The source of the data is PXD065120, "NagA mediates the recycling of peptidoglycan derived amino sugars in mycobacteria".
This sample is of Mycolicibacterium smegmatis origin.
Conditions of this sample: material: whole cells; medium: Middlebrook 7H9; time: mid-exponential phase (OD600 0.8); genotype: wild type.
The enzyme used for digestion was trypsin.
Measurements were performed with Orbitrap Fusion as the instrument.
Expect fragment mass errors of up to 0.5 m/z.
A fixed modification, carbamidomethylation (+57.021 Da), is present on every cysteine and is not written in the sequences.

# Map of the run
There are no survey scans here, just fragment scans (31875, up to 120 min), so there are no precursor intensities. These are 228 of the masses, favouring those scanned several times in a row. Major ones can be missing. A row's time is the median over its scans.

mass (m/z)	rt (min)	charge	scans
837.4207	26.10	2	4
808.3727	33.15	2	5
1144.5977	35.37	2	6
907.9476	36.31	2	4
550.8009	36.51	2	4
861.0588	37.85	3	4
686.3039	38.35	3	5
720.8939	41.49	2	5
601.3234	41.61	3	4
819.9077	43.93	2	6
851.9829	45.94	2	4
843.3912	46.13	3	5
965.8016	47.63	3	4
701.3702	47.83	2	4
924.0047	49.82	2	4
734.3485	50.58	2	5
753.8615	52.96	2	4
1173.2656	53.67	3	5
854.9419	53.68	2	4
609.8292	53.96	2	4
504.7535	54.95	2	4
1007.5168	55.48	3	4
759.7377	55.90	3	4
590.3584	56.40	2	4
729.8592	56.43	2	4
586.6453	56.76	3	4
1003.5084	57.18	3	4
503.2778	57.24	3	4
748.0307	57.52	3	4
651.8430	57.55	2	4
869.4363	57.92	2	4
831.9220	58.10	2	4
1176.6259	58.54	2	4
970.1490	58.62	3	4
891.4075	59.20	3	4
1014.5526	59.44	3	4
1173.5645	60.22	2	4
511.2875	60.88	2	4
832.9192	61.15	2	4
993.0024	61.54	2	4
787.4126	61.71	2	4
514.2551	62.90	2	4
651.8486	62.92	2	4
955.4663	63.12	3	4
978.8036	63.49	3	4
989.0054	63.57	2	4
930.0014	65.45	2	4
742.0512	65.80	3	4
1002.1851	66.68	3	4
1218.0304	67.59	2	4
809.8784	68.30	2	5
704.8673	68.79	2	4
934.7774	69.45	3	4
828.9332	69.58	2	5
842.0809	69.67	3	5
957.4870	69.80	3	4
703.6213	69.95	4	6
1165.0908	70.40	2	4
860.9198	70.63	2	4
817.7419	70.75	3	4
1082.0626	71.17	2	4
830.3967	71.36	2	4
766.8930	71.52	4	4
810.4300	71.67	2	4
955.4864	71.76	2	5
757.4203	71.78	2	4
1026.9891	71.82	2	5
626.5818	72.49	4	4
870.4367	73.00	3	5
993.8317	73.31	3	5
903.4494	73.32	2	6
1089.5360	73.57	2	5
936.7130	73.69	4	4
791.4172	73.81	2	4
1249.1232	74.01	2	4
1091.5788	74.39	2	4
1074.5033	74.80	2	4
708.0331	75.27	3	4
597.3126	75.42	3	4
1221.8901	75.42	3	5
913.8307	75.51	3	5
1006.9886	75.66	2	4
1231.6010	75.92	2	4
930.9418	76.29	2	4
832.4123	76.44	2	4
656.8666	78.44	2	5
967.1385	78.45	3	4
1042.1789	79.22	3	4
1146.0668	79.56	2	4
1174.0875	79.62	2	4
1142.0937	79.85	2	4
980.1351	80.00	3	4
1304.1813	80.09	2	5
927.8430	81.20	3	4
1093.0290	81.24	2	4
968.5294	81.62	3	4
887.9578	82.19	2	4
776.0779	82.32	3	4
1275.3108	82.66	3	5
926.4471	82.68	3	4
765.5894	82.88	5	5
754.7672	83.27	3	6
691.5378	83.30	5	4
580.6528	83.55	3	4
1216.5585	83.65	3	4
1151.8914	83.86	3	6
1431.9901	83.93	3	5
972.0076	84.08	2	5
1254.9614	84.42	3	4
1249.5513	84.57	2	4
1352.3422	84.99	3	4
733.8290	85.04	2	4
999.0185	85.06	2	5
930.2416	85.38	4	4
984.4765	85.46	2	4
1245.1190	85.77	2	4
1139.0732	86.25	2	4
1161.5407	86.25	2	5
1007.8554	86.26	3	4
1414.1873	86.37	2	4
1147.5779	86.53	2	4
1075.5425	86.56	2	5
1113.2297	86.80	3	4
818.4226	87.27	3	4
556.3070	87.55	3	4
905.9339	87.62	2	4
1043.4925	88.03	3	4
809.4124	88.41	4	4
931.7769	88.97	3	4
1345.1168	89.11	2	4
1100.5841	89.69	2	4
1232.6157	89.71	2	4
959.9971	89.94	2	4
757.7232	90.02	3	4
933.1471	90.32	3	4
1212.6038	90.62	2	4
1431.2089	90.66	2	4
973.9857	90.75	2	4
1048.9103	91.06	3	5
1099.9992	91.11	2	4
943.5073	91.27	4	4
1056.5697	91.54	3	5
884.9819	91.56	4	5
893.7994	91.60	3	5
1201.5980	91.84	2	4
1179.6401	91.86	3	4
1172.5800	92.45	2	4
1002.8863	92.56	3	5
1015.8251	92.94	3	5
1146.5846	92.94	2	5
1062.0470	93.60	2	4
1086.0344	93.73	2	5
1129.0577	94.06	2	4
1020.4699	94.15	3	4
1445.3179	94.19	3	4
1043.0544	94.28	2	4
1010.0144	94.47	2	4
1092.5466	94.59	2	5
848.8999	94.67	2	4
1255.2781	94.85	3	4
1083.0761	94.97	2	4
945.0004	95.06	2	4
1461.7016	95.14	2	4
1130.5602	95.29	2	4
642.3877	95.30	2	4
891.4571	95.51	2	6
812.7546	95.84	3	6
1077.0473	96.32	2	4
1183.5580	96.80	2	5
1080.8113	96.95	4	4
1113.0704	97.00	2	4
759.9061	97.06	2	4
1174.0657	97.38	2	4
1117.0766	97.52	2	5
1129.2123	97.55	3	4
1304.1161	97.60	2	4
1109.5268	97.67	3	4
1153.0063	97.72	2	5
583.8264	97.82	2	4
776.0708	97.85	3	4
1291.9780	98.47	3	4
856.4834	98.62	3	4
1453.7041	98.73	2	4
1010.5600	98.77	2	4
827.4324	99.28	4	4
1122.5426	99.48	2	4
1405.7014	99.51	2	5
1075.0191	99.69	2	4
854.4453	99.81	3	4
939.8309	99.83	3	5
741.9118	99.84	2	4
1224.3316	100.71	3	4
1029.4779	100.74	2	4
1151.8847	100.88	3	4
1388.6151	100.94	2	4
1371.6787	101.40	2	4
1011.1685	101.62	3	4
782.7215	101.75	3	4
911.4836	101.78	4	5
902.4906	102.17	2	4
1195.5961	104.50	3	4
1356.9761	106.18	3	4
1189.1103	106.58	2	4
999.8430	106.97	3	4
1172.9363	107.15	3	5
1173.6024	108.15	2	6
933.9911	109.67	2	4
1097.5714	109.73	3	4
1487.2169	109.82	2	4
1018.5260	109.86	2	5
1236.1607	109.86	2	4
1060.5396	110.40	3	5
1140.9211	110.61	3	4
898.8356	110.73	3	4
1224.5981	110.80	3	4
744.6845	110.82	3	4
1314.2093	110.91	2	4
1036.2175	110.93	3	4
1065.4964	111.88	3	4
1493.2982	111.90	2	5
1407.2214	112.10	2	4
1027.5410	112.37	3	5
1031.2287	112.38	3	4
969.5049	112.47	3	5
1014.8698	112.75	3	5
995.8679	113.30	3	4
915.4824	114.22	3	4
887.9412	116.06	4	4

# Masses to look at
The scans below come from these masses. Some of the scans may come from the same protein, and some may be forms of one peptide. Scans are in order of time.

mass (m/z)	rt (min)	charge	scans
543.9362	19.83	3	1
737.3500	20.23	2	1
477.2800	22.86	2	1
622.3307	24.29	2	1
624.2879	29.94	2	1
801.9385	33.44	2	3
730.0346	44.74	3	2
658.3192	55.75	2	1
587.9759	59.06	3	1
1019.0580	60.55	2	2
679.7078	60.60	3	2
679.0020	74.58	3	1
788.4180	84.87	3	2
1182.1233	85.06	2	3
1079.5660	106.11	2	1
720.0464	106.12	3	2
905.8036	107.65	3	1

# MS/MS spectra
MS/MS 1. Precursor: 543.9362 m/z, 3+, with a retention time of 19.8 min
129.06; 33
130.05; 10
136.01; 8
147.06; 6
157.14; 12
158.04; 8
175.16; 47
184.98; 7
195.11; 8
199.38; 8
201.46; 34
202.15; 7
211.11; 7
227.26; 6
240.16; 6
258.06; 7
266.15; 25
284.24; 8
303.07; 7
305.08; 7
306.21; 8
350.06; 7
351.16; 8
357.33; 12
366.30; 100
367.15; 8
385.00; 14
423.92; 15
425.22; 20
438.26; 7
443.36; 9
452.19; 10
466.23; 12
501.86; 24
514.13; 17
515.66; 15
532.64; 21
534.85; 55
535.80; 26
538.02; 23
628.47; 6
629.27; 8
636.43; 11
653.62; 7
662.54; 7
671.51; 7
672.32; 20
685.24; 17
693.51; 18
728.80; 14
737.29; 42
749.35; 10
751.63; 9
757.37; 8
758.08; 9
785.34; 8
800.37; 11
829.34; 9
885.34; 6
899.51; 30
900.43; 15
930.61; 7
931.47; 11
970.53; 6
Annotated peaks: 366.30 y6²⁺, 175.16 y1, 899.51 b8, 501.86 y9²⁺, 538.02 p-H2O³⁺, 685.24 b6, 423.92 y7²⁺, 900.43 b8+i, 728.80 b13²⁺, 357.33 b3, 157.14 y1-H2O, 211.11 b2-NH3, 970.53 b9
ID: VQERDGVDAEEARR
Confidence: near certain, 99%
Source protein: Short-chain dehydrogenase/reductase SDR (MSMEI_4026, I7GCW9)

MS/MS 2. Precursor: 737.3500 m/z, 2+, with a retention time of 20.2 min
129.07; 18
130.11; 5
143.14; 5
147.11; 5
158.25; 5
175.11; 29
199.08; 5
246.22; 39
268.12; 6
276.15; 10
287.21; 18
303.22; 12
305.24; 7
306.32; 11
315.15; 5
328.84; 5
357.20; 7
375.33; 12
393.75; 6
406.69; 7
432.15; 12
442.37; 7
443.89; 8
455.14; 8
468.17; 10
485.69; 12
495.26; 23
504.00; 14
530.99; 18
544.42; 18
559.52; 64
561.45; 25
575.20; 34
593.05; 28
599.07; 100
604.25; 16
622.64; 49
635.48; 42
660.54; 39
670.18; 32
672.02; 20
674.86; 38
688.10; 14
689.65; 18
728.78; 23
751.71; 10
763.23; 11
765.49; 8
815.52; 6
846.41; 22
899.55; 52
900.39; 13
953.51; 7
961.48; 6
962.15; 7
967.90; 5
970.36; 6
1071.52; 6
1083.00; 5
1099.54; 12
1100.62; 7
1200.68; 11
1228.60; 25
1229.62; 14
Relative to scan 1, the neutral mass is about 156.10 Da lighter. The peaks in common include that scan's b8, b9 and y1.
Annotated peaks: 559.52 y10²⁺, 899.55 b8, 246.22 y2, 575.20 y5, 175.11 y1, 1228.60 b11, 495.26 b4-H2O, 846.41 y8, 504.00 y4, 1229.62 b11+i, 688.10 y12²⁺, 900.39 b8+i, 1099.54 b10, 375.33 y3, 953.51 b9-NH3, 961.48 y9, 970.36 b9, 1071.52 a10, 158.25 y1-NH3
ID: VQERDGVDAEEAR
Confidence: near certain, 99%
Source protein: Short-chain dehydrogenase/reductase SDR (MSMEI_4026, I7GCW9)

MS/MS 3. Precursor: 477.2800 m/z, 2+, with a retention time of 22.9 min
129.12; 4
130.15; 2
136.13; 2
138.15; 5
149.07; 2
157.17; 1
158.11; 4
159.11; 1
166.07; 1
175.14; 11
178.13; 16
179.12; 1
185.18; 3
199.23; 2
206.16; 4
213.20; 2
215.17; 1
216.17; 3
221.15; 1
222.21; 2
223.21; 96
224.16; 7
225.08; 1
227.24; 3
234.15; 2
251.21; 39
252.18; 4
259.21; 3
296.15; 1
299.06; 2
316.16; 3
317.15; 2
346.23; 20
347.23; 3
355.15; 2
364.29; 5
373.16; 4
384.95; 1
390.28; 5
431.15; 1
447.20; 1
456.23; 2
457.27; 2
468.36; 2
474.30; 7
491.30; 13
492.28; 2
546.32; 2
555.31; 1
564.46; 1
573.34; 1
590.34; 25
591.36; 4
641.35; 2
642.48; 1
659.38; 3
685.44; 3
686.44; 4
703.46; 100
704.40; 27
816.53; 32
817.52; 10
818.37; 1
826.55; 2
Annotated peaks: 703.46 y7, 223.21 a2, 251.21 b2, 816.53 y8, 704.40 y7+i, 590.34 y6, 346.23 b3-H2O, 491.30 y5, 175.14 y1, 817.52 y8+i, 474.30 y5-NH3, 364.29 b3, 390.28 y4, 373.16 y4-NH3, 158.11 y1-NH3, 686.44 y7-NH3, 591.36 y6+i, 259.21 y2-NH3, 316.16 y3-NH3, 685.44 y7-H2O, 492.28 y5+i, 234.15 b2-NH3
ID: HILVTGGTR
Confidence: near certain, 99%
Source protein: Short-chain dehydrogenase/reductase SDR (MSMEI_4026, I7GCW9)

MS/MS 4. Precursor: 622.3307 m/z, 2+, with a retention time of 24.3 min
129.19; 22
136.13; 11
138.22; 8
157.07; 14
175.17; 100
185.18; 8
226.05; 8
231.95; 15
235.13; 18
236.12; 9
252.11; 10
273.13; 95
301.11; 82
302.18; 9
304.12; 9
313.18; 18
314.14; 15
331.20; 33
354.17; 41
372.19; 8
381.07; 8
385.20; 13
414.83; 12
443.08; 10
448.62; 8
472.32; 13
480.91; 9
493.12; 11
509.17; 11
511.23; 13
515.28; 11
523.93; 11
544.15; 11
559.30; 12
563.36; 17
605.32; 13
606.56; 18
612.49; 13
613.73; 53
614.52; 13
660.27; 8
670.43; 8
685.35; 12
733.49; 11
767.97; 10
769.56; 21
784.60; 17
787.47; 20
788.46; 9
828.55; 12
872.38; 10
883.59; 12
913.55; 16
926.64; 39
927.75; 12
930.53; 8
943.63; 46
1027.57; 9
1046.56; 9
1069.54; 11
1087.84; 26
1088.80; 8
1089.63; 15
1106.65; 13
Annotated peaks: 175.17 y1, 273.13 a2, 301.11 b2, 613.73 p-H2O²⁺, 943.63 y8, 354.17 b3-H2O, 331.20 y2, 313.18 y2-H2O, 784.60 b7 or y6-NH3, 913.55 b8, 1089.63 y9-NH3, 157.07 y1-H2O, 1106.65 y9, 472.32 y8²⁺, 685.35 b6, 559.30 y4, 1069.54 b9, 136.13 immonium Y, 872.38 y7, 443.08 b4, 372.19 b3
ID: HYAAELVERR
Confidence: near certain, 99%
Source protein: Short-chain dehydrogenase/reductase SDR (MSMEI_4026, I7GCW9)

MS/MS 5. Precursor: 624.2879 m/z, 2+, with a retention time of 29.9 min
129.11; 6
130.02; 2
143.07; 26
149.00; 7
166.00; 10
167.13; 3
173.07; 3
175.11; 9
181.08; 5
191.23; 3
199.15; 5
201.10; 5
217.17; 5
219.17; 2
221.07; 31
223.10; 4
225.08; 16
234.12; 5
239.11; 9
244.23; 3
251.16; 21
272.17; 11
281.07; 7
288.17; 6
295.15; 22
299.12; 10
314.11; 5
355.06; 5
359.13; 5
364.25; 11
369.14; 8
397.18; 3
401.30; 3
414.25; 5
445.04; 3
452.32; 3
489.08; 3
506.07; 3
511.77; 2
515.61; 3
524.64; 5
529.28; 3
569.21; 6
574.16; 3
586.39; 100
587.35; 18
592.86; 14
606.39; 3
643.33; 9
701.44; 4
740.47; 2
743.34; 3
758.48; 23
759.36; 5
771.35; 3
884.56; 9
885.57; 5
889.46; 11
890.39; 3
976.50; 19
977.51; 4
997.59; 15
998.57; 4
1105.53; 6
Annotated peaks: 586.39 y5, 143.07 b2, 758.48 y7, 976.50 y9, 587.35 y5+i, 889.46 y8, 272.17 b3, 175.11 y1, 1105.53 y10, 288.17 y2, 759.36 b8, 359.13 b4, 701.44 y6, 977.51 y9+i, 244.23 a3, 890.39 y8+i, 529.28 b6-H2O, 740.47 y7-H2O
ID: AAESMGDPSNLR
Confidence: near certain, 99%
Source protein: Short-chain dehydrogenase/reductase SDR (MSMEI_4026, I7GCW9)

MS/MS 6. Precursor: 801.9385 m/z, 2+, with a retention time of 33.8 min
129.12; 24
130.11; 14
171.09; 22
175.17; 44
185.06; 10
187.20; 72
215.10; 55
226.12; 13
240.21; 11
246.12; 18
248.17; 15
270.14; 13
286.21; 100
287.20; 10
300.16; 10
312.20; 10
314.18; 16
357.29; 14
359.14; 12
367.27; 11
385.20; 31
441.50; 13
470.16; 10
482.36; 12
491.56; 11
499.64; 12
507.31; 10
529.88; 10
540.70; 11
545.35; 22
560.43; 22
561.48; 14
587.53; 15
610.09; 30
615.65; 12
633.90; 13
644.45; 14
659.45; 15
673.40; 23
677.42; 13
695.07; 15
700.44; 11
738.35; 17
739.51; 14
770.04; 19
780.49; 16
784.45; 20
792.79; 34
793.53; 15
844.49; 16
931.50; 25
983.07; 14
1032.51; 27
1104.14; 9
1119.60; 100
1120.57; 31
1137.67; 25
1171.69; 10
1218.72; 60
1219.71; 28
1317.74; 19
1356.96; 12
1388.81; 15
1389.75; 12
Annotated peaks: 286.21 b3, 1119.60 y10, 187.20 a2, 1218.72 y11, 215.10 b2, 175.17 y1, 792.79 p-H2O²⁺, 385.20 b4, 1120.57 y10+i, 610.09 y11²⁺, 1219.71 y11+i, 1032.51 y9, 931.50 y8, 673.40 y6, 560.43 y10²⁺, 545.35 y5, 1317.74 y12, 246.12 y2, 695.07 y13²⁺, 1388.81 y13, 659.45 y12²⁺, 644.45 a7, 357.29 a4, 359.14 y3, 1389.75 y13+i, 367.27 b4-H2O, 529.88 b10²⁺
ID: TIAVVSTEEKGEIAR
Confidence: near certain, 99%
Source protein: NADPH quinone oxidoreductase FadB4 (fadB4, I7FI49)

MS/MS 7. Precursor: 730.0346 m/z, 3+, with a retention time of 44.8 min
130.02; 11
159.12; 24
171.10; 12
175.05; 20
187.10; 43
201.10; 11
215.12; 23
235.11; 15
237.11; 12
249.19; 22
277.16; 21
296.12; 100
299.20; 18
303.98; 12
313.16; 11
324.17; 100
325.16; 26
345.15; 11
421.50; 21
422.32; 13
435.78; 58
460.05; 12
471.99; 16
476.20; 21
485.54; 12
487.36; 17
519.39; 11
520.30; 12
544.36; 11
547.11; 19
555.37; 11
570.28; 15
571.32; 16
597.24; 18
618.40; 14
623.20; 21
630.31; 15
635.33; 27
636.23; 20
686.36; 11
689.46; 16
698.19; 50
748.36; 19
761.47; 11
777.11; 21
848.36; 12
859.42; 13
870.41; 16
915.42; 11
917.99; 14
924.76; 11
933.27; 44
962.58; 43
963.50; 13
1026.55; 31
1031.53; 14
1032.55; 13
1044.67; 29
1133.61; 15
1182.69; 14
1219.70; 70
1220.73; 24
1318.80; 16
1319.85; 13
Annotated peaks: 324.17 b2, 296.12 a2, 1219.70 y12, 435.78 b7²⁺, 933.27 y18²⁺, 962.58 y9, 1220.73 y12+i, 159.12 immonium W, 476.20 y4, 777.11 y15²⁺, 175.05 y1, 1318.80 y13, 870.41 b7, 1319.85 y13+i, 963.50 y9+i, 848.36 y8, 485.54 b8²⁺, 761.47 y7, 555.37 b10-H2O²⁺, 686.36 y6-H2O
ID: HWPQSPHVSAVNSGVESLTR
Confidence: near certain, 99%
Source protein: Short-chain dehydrogenase/reductase SDR (MSMEI_4026, I7GCW9)

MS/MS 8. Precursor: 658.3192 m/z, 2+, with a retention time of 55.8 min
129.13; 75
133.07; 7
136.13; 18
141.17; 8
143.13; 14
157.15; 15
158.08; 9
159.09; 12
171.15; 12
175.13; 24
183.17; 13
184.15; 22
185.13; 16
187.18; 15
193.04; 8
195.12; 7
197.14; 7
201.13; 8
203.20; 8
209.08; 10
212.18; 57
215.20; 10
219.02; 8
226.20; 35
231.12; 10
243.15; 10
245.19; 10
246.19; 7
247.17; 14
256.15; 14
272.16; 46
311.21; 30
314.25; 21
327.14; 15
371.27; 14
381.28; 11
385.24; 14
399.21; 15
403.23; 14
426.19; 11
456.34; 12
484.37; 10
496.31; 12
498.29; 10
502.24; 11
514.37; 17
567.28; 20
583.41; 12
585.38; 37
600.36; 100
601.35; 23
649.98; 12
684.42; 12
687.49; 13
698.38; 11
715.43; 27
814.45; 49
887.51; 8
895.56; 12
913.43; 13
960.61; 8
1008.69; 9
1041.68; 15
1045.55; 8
Annotated peaks: 600.36 y6, 129.13 a2, 814.45 y8, 272.16 b3, 715.43 y7, 175.13 y1, 157.15 b2, 403.23 b4, 385.24 b4-H2O, 913.43 y9, 895.56 y9-H2O, 583.41 b6-H2O or y6-NH3, 502.24 b5, 698.38 b7-H2O or y7-NH3
ID: GVDMVVDPVGGDR
Confidence: near certain, 99%
Source protein: NADPH quinone oxidoreductase FadB4 (fadB4, I7FI49)

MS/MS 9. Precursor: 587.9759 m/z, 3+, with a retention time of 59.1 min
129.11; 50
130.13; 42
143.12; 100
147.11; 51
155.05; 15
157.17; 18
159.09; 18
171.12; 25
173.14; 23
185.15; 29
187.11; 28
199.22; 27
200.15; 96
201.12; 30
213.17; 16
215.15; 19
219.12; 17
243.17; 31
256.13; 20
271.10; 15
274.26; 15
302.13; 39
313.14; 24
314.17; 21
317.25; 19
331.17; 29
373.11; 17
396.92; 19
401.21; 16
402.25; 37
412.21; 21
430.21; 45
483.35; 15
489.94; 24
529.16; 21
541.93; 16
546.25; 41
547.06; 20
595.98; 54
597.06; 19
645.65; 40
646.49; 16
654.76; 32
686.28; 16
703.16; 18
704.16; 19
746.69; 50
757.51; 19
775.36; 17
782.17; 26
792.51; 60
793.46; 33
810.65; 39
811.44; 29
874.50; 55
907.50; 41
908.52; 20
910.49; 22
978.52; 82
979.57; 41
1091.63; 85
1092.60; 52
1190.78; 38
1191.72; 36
Annotated peaks: 143.12 b2, 200.15 b3, 1091.63 y10, 978.52 y9, 792.51 y7, 595.98 y11²⁺, 1092.60 y10+i, 147.11 y1, 129.11 y1-H2O, 746.69 y14²⁺, 546.25 y10²⁺, 979.57 y9+i, 907.50 y8, 645.65 y12²⁺, 810.65 y16²⁺, 1190.78 y11, 1191.72 y11+i, 793.46 y7+i, 782.17 y15²⁺, 489.94 y9²⁺, 908.52 y8+i, 317.25 y3, 396.92 y7²⁺, 703.16 y13²⁺, 775.36 y7-NH3, 271.10 b4
ID: AAGASDVVLADGFRDAVK
Confidence: near certain, 99%
Source protein: NADPH quinone oxidoreductase FadB4 (fadB4, I7FI49)

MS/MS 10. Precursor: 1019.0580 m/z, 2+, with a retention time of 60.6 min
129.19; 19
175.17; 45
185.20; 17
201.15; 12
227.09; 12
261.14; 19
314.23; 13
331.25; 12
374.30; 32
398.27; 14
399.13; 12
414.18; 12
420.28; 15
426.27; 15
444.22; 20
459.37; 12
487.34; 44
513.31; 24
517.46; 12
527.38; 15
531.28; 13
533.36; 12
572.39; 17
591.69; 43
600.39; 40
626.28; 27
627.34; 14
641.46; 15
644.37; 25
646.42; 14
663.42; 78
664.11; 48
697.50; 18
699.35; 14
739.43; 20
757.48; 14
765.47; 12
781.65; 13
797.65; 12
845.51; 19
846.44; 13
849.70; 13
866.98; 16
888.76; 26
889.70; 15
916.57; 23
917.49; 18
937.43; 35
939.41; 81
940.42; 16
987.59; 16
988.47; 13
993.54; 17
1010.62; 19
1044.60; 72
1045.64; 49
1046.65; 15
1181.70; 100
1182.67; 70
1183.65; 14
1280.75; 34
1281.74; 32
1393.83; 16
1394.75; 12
Annotated peaks: 1181.70 y13, 1044.60 y12, 1182.67 y13+i, 1045.64 y12+i, 175.17 y1, 591.69 y13²⁺, 600.39 y6-H2O, 1280.75 y14, 1281.74 y14+i, 626.28 b7-H2O, 644.37 b7, 916.57 y10, 444.22 b5, 739.43 b8-H2O, 845.51 y9, 697.50 y15²⁺, 917.49 y10+i, 993.54 b10, 1393.83 y15, 987.59 y11, 527.38 b6-H2O, 426.27 b5-H2O, 627.34 b7-H2O+i, 757.48 b8, 846.44 y9+i, 1394.75 y15+i, 201.15 b2, 797.65 y17²⁺
ID: LSGGETVLVHGAAGGIGSSVLR
Confidence: very likely, 90%
Source protein: NADPH quinone oxidoreductase FadB4 (fadB4, I7FI49)

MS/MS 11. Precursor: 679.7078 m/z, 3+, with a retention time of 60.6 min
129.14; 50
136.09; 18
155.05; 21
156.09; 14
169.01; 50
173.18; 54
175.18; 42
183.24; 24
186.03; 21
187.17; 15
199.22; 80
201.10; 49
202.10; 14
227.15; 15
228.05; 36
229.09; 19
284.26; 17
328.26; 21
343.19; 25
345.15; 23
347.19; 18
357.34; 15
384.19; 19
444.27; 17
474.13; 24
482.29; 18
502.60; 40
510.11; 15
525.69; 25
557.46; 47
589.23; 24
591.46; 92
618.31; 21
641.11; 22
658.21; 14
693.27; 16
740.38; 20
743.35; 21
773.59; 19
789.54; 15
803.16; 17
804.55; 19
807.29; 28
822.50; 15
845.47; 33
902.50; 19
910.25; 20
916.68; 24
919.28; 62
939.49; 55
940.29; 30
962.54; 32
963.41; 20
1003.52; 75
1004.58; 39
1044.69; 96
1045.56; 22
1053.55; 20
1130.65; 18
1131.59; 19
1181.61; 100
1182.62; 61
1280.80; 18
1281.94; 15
The same neutral mass as scan 10, at another charge and at about the same time. Recurring here: that scan's b5, y1, y9, y10, y12, y13, y13²⁺ and y14.
Annotated peaks: 1181.61 y13, 1044.69 y12, 591.46 y13²⁺, 919.28 y20²⁺, 1182.62 y13+i, 173.18 a2, 201.10 b2, 175.18 y1, 845.47 y9, 962.54 y21²⁺, 525.69 b11²⁺, 916.68 y10, 641.11 y14²⁺, 1045.56 y12+i, 618.31 y6, 773.59 b18-H2O²⁺, 1280.80 y14, 444.27 b5, 1281.94 y14+i
ID: LSGGETVLVHGAAGGIGSSVLR
Confidence: near certain, 99%
Source protein: NADPH quinone oxidoreductase FadB4 (fadB4, I7FI49)

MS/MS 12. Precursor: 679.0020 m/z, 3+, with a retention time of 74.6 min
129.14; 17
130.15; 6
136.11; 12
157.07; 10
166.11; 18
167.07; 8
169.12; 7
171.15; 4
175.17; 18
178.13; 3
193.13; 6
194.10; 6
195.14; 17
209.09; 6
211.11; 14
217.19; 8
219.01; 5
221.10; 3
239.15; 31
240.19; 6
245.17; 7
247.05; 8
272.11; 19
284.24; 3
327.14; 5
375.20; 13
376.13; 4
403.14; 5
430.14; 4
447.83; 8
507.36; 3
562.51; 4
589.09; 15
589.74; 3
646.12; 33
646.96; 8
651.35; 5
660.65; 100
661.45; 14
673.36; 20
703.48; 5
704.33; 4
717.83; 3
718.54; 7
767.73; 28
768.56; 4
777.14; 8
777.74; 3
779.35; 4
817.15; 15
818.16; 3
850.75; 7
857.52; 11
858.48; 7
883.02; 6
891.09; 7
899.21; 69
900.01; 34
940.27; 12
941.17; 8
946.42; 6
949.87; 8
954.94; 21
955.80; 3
Compared with scan 8, the neutral mass is about 719.36 Da heavier. The peaks in common include that scan's b2, b3, b4 and y1.
Annotated peaks: 660.65 y12²⁺, 767.73 y14²⁺, 673.36 p-H2O³⁺, 272.11 b3, 175.17 y1, 129.14 a2, 817.15 y15²⁺, 375.20 y3, 940.27 y17²⁺, 157.07 b2, 403.14 b4, 376.13 y3+i, 717.83 y13²⁺
ID: GVDMVVDPVGGDRFTDSLR
Confidence: near certain, 99%
Source protein: NADPH quinone oxidoreductase FadB4 (fadB4, I7FI49)

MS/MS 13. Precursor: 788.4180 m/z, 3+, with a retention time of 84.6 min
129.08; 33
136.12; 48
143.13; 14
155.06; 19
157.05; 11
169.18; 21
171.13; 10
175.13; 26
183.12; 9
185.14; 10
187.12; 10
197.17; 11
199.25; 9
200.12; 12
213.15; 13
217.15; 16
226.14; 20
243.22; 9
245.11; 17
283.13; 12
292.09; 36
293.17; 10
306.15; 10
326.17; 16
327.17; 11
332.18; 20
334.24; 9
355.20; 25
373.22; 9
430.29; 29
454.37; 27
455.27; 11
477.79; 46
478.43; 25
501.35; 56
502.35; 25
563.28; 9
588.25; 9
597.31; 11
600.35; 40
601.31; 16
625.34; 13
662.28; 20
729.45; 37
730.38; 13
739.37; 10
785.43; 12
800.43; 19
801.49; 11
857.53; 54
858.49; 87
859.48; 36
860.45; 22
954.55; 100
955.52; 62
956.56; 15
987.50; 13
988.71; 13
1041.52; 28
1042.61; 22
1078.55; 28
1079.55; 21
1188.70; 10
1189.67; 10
Annotated peaks: 954.55 y10, 955.52 y10+i, 501.35 y5, 857.53 y9, 136.12 immonium Y, 477.79 y10²⁺, 600.35 y6, 729.45 y7, 430.29 y4, 1078.55 b9, 1041.52 y11, 175.13 y1, 502.35 y5+i, 1042.61 y11+i, 1079.55 b9+i, 800.43 y8, 601.31 y6+i, 143.13 a2, 625.34 b5, 730.38 y7+i, 801.49 y8+i, 597.31 a5, 1188.70 y12, 187.12 y3²⁺, 306.15 a3, 171.13 b2, 588.25 b10²⁺, 334.24 b3, 373.22 y3
ID: GLYQYKPDLPFSPGAEVAGVVR
Confidence: near certain, 99%
Source protein: NADPH quinone oxidoreductase FadB4 (fadB4, I7FI49)

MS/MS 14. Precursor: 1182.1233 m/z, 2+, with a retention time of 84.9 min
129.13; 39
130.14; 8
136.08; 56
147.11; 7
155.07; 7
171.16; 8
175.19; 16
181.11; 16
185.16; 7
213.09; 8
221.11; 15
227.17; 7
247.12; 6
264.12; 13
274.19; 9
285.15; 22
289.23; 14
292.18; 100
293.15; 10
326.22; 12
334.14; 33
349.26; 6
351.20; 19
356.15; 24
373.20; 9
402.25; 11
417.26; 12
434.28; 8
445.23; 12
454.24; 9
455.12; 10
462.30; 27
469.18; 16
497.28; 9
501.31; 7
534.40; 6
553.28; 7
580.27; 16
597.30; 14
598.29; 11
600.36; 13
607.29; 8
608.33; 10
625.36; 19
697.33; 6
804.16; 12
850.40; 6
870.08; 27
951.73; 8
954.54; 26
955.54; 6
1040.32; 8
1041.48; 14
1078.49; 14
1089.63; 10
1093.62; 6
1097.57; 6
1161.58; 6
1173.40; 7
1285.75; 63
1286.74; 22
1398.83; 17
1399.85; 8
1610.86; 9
Same neutral mass as scan 13, at another charge and at about the same time. Recurring here: scan 13's b5, b9, y1, y3, y5, y6, y10 and y11.
Annotated peaks: 1285.75 y13, 136.08 immonium Y, 334.14 b3, 870.08 y17²⁺, 462.30 b4, 954.54 y10, 1286.74 y13+i, 625.36 b5, 1398.83 y14, 175.19 y1, 1078.49 b9, 597.30 a5, 1041.48 y11, 600.36 y6, 445.23 b4-NH3, 608.33 b5-NH3, 1610.86 y16, 373.20 y3, 274.19 y2, 171.16 b2, 434.28 a4, 951.73 y18²⁺, 607.29 b5-H2O, 1399.85 y14+i, 501.31 y5, 850.40 b7, 955.54 y10+i, 1097.57 y20²⁺
ID: GLYQYKPDLPFSPGAEVAGVVR
Confidence: near certain, 99%
Source protein: NADPH quinone oxidoreductase FadB4 (fadB4, I7FI49)

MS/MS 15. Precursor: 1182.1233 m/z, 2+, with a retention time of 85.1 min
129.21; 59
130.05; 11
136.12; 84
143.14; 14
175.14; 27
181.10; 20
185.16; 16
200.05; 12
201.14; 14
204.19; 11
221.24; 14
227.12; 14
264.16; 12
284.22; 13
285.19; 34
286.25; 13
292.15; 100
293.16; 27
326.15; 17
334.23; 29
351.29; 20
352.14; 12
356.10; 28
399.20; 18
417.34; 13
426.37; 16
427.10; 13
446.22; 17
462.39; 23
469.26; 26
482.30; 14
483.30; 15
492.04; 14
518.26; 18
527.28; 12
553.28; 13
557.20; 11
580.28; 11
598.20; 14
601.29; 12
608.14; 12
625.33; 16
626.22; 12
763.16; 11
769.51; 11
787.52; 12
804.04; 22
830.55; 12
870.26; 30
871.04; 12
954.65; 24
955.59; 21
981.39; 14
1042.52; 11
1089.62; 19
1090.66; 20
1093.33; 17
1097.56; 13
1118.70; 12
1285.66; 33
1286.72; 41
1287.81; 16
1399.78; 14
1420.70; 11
The same precursor as scan 14 and at about the same time. The peaks in common include scan 14's b3, b4, b5, y1, y10, y13 and y17²⁺.
Annotated peaks: 136.12 immonium Y, 1285.66 y13, 870.26 y17²⁺, 334.23 b3, 175.14 y1, 954.65 y10, 462.39 b4, 625.33 b5, 483.30 y5-H2O, 143.14 a2
ID: GLYQYKPDLPFSPGAEVAGVVR
Confidence: very likely, 90%
Source protein: NADPH quinone oxidoreductase FadB4 (fadB4, I7FI49)

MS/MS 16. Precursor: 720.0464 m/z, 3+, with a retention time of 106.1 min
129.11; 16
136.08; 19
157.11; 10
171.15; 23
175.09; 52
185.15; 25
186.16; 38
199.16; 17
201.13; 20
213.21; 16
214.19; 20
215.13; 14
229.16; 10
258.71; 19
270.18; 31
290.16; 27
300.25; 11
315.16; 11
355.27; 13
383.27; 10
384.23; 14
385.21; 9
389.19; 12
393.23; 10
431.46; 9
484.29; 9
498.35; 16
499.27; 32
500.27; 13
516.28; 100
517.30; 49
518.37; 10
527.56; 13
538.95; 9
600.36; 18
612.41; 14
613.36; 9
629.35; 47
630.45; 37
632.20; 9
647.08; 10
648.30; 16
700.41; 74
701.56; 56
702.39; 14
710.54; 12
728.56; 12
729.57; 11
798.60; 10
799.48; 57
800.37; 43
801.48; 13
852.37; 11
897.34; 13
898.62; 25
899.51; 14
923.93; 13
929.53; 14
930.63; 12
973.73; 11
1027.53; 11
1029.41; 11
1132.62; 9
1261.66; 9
Annotated peaks: 516.28 y4, 700.41 y6, 799.48 y7, 175.09 y1, 629.35 y5, 499.27 y4-NH3, 270.18 b3, 290.16 y2, 185.15 a2, 898.62 y8, 258.71 y4²⁺, 213.21 b2, 899.51 y8+i, 929.53 b10, 500.27 y4-NH3+i, 355.27 a4, 710.54 b7-H2O, 728.56 b7, 1027.53 y9, 973.73 y19²⁺, 315.16 y5²⁺, 157.11 y1-H2O, 383.27 b4, 484.29 b5
ID: VLGLTMLSGGMAEVVALPEDR
Confidence: near certain, 99%
Source protein: NADPH quinone oxidoreductase FadB4 (fadB4, I7FI49)

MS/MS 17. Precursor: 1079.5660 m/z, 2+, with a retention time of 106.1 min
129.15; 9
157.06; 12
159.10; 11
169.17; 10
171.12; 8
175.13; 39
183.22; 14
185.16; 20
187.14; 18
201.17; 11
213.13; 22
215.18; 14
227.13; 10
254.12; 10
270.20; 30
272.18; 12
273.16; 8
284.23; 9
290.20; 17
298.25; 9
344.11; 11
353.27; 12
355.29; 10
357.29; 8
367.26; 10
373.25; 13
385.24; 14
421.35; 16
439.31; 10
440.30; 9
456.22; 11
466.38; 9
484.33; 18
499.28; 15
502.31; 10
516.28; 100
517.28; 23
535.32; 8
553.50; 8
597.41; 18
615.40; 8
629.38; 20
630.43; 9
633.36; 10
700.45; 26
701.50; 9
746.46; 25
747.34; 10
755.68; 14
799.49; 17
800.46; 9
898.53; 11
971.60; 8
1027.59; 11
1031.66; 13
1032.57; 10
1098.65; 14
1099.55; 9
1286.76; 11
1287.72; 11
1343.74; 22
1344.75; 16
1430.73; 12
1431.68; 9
The same neutral mass as scan 16, at another charge and at about the same time. The peaks in common include that scan's y1, y2, y4, y5, y6, y7, y8 and y9.
Annotated peaks: 516.28 y4, 175.13 y1, 270.20 b3, 700.45 y6, 517.28 y4+i, 213.13 b2, 1343.74 y13, 185.16 a2, 629.38 y5, 484.33 b5, 597.41 b6-H2O, 290.20 y2, 799.49 y7, 1344.75 y13+i, 499.28 y4-NH3, 1098.65 y10, 1430.73 y14, 272.18 y2-H2O, 157.06 y1-H2O, 898.53 y8, 1027.59 y9, 1286.76 y12, 355.29 a4, 701.50 y6+i, 800.46 y7+i, 630.43 y5+i, 466.38 b5-H2O, 1099.55 y10+i, 1431.68 y14+i, 615.40 b6
ID: VLGLTMLSGGMAEVVALPEDR
Confidence: near certain, 99%
Source protein: NADPH quinone oxidoreductase FadB4 (fadB4, I7FI49)

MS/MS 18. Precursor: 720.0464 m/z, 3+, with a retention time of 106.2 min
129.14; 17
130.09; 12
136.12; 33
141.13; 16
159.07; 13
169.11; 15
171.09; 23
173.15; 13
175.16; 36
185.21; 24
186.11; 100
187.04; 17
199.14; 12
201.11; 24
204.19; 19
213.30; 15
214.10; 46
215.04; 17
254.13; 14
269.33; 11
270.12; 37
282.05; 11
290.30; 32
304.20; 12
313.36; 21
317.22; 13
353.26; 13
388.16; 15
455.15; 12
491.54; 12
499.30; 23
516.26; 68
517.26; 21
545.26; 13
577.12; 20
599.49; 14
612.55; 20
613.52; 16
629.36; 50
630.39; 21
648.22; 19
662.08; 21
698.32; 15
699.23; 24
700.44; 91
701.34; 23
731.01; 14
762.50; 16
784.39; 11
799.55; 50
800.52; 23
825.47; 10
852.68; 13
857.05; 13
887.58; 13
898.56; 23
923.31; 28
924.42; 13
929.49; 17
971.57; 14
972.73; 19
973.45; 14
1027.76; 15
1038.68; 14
Same precursor as scan 16 and at about the same time. Shared peaks include scan 16's y1, y2, y4, y5, y6, y7, y8 and y19²⁺.
Annotated peaks: 700.44 y6, 516.26 y4, 629.36 y5, 799.55 y7, 270.12 b3, 175.16 y1, 290.30 y2, 185.21 a2, 898.56 y8, 800.52 y7+i, 499.30 y4-NH3, 701.34 y6+i, 630.39 y5+i, 517.26 y4+i, 929.49 b10, 213.30 b2, 973.45 y19²⁺
ID: VLGLTMLSGGMAEVVALPEDR
Confidence: near certain, 99%
Source protein: NADPH quinone oxidoreductase FadB4 (fadB4, I7FI49)

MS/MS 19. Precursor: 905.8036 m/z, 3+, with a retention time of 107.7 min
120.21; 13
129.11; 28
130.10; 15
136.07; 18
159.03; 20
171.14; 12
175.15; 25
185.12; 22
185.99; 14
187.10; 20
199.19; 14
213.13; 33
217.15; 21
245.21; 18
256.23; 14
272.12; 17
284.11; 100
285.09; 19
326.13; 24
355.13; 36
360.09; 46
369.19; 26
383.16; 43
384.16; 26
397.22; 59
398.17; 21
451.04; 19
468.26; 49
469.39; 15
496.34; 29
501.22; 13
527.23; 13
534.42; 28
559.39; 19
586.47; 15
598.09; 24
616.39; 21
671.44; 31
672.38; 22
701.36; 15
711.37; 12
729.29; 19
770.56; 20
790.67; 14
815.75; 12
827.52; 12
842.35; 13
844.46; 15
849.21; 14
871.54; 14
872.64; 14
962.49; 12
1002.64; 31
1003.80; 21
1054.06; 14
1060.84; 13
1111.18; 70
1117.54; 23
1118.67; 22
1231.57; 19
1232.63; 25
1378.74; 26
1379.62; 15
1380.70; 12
Annotated peaks: 397.22 b4, 468.26 a5, 671.44 y5, 1002.64 y8, 496.34 b5, 534.42 y4, 369.19 y3-H2O or a4, 1378.74 y11, 175.15 y1, 326.13 b3, 1117.54 y9, 398.17 b4+i, 1003.80 y8+i, 616.39 y10²⁺, 770.56 y6, 1231.57 y10, 559.39 y9²⁺, 1379.62 y11+i, 871.54 y7, 120.21 immonium F
ID: LPDAVPFDAGAGILFNDMTVHFVLR
Confidence: near certain, 99%
Source protein: NADPH quinone oxidoreductase FadB4 (fadB4, I7FI49)

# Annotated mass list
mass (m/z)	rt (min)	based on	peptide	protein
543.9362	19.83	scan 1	VQERDGVDAEEARR	Short-chain dehydrogenase/reductase SDR (I7GCW9)
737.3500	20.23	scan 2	VQERDGVDAEEAR	Short-chain dehydrogenase/reductase SDR (I7GCW9)
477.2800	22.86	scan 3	HILVTGGTR	Short-chain dehydrogenase/reductase SDR (I7GCW9)
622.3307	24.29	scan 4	HYAAELVERR	Short-chain dehydrogenase/reductase SDR (I7GCW9)
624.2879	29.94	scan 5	AAESMGDPSNLR	Short-chain dehydrogenase/reductase SDR (I7GCW9)
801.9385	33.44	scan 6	TIAVVSTEEKGEIAR	fadB4
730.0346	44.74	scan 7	HWPQSPHVSAVNSGVESLTR	Short-chain dehydrogenase/reductase SDR (I7GCW9)
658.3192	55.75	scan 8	GVDMVVDPVGGDR	fadB4
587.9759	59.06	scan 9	AAGASDVVLADGFRDAVK	fadB4
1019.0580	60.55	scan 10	LSGGETVLVHGAAGGIGSSVLR	fadB4
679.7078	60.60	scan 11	LSGGETVLVHGAAGGIGSSVLR	fadB4
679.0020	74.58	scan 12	GVDMVVDPVGGDRFTDSLR	fadB4
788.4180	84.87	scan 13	GLYQYKPDLPFSPGAEVAGVVR	fadB4
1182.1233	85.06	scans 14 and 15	GLYQYKPDLPFSPGAEVAGVVR	fadB4
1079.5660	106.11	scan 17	VLGLTMLSGGMAEVVALPEDR	fadB4
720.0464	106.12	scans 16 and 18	VLGLTMLSGGMAEVVALPEDR	fadB4
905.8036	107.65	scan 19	LPDAVPFDAGAGILFNDMTVHFVLR	fadB4

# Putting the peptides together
- Scans 1, 2, 3, 4, 5 and 7: 6 peptides of Short-chain dehydrogenase/reductase SDR (MSMEI_4026, I7GCW9). These scans cover residues 9-17, 47-58, 145-174 and 197-210 of its 260 residues.
- Scans 6, 8, 9, 10, 11, 12, 13, 14, 15, 16, 17, 18 and 19: 8 peptides of NADPH quinone oxidoreductase FadB4 (fadB4, I7FI49). These scans cover residues 48-69, 83-103, 107-131, 136-157, 167-199 and 206-224 of its 323 residues.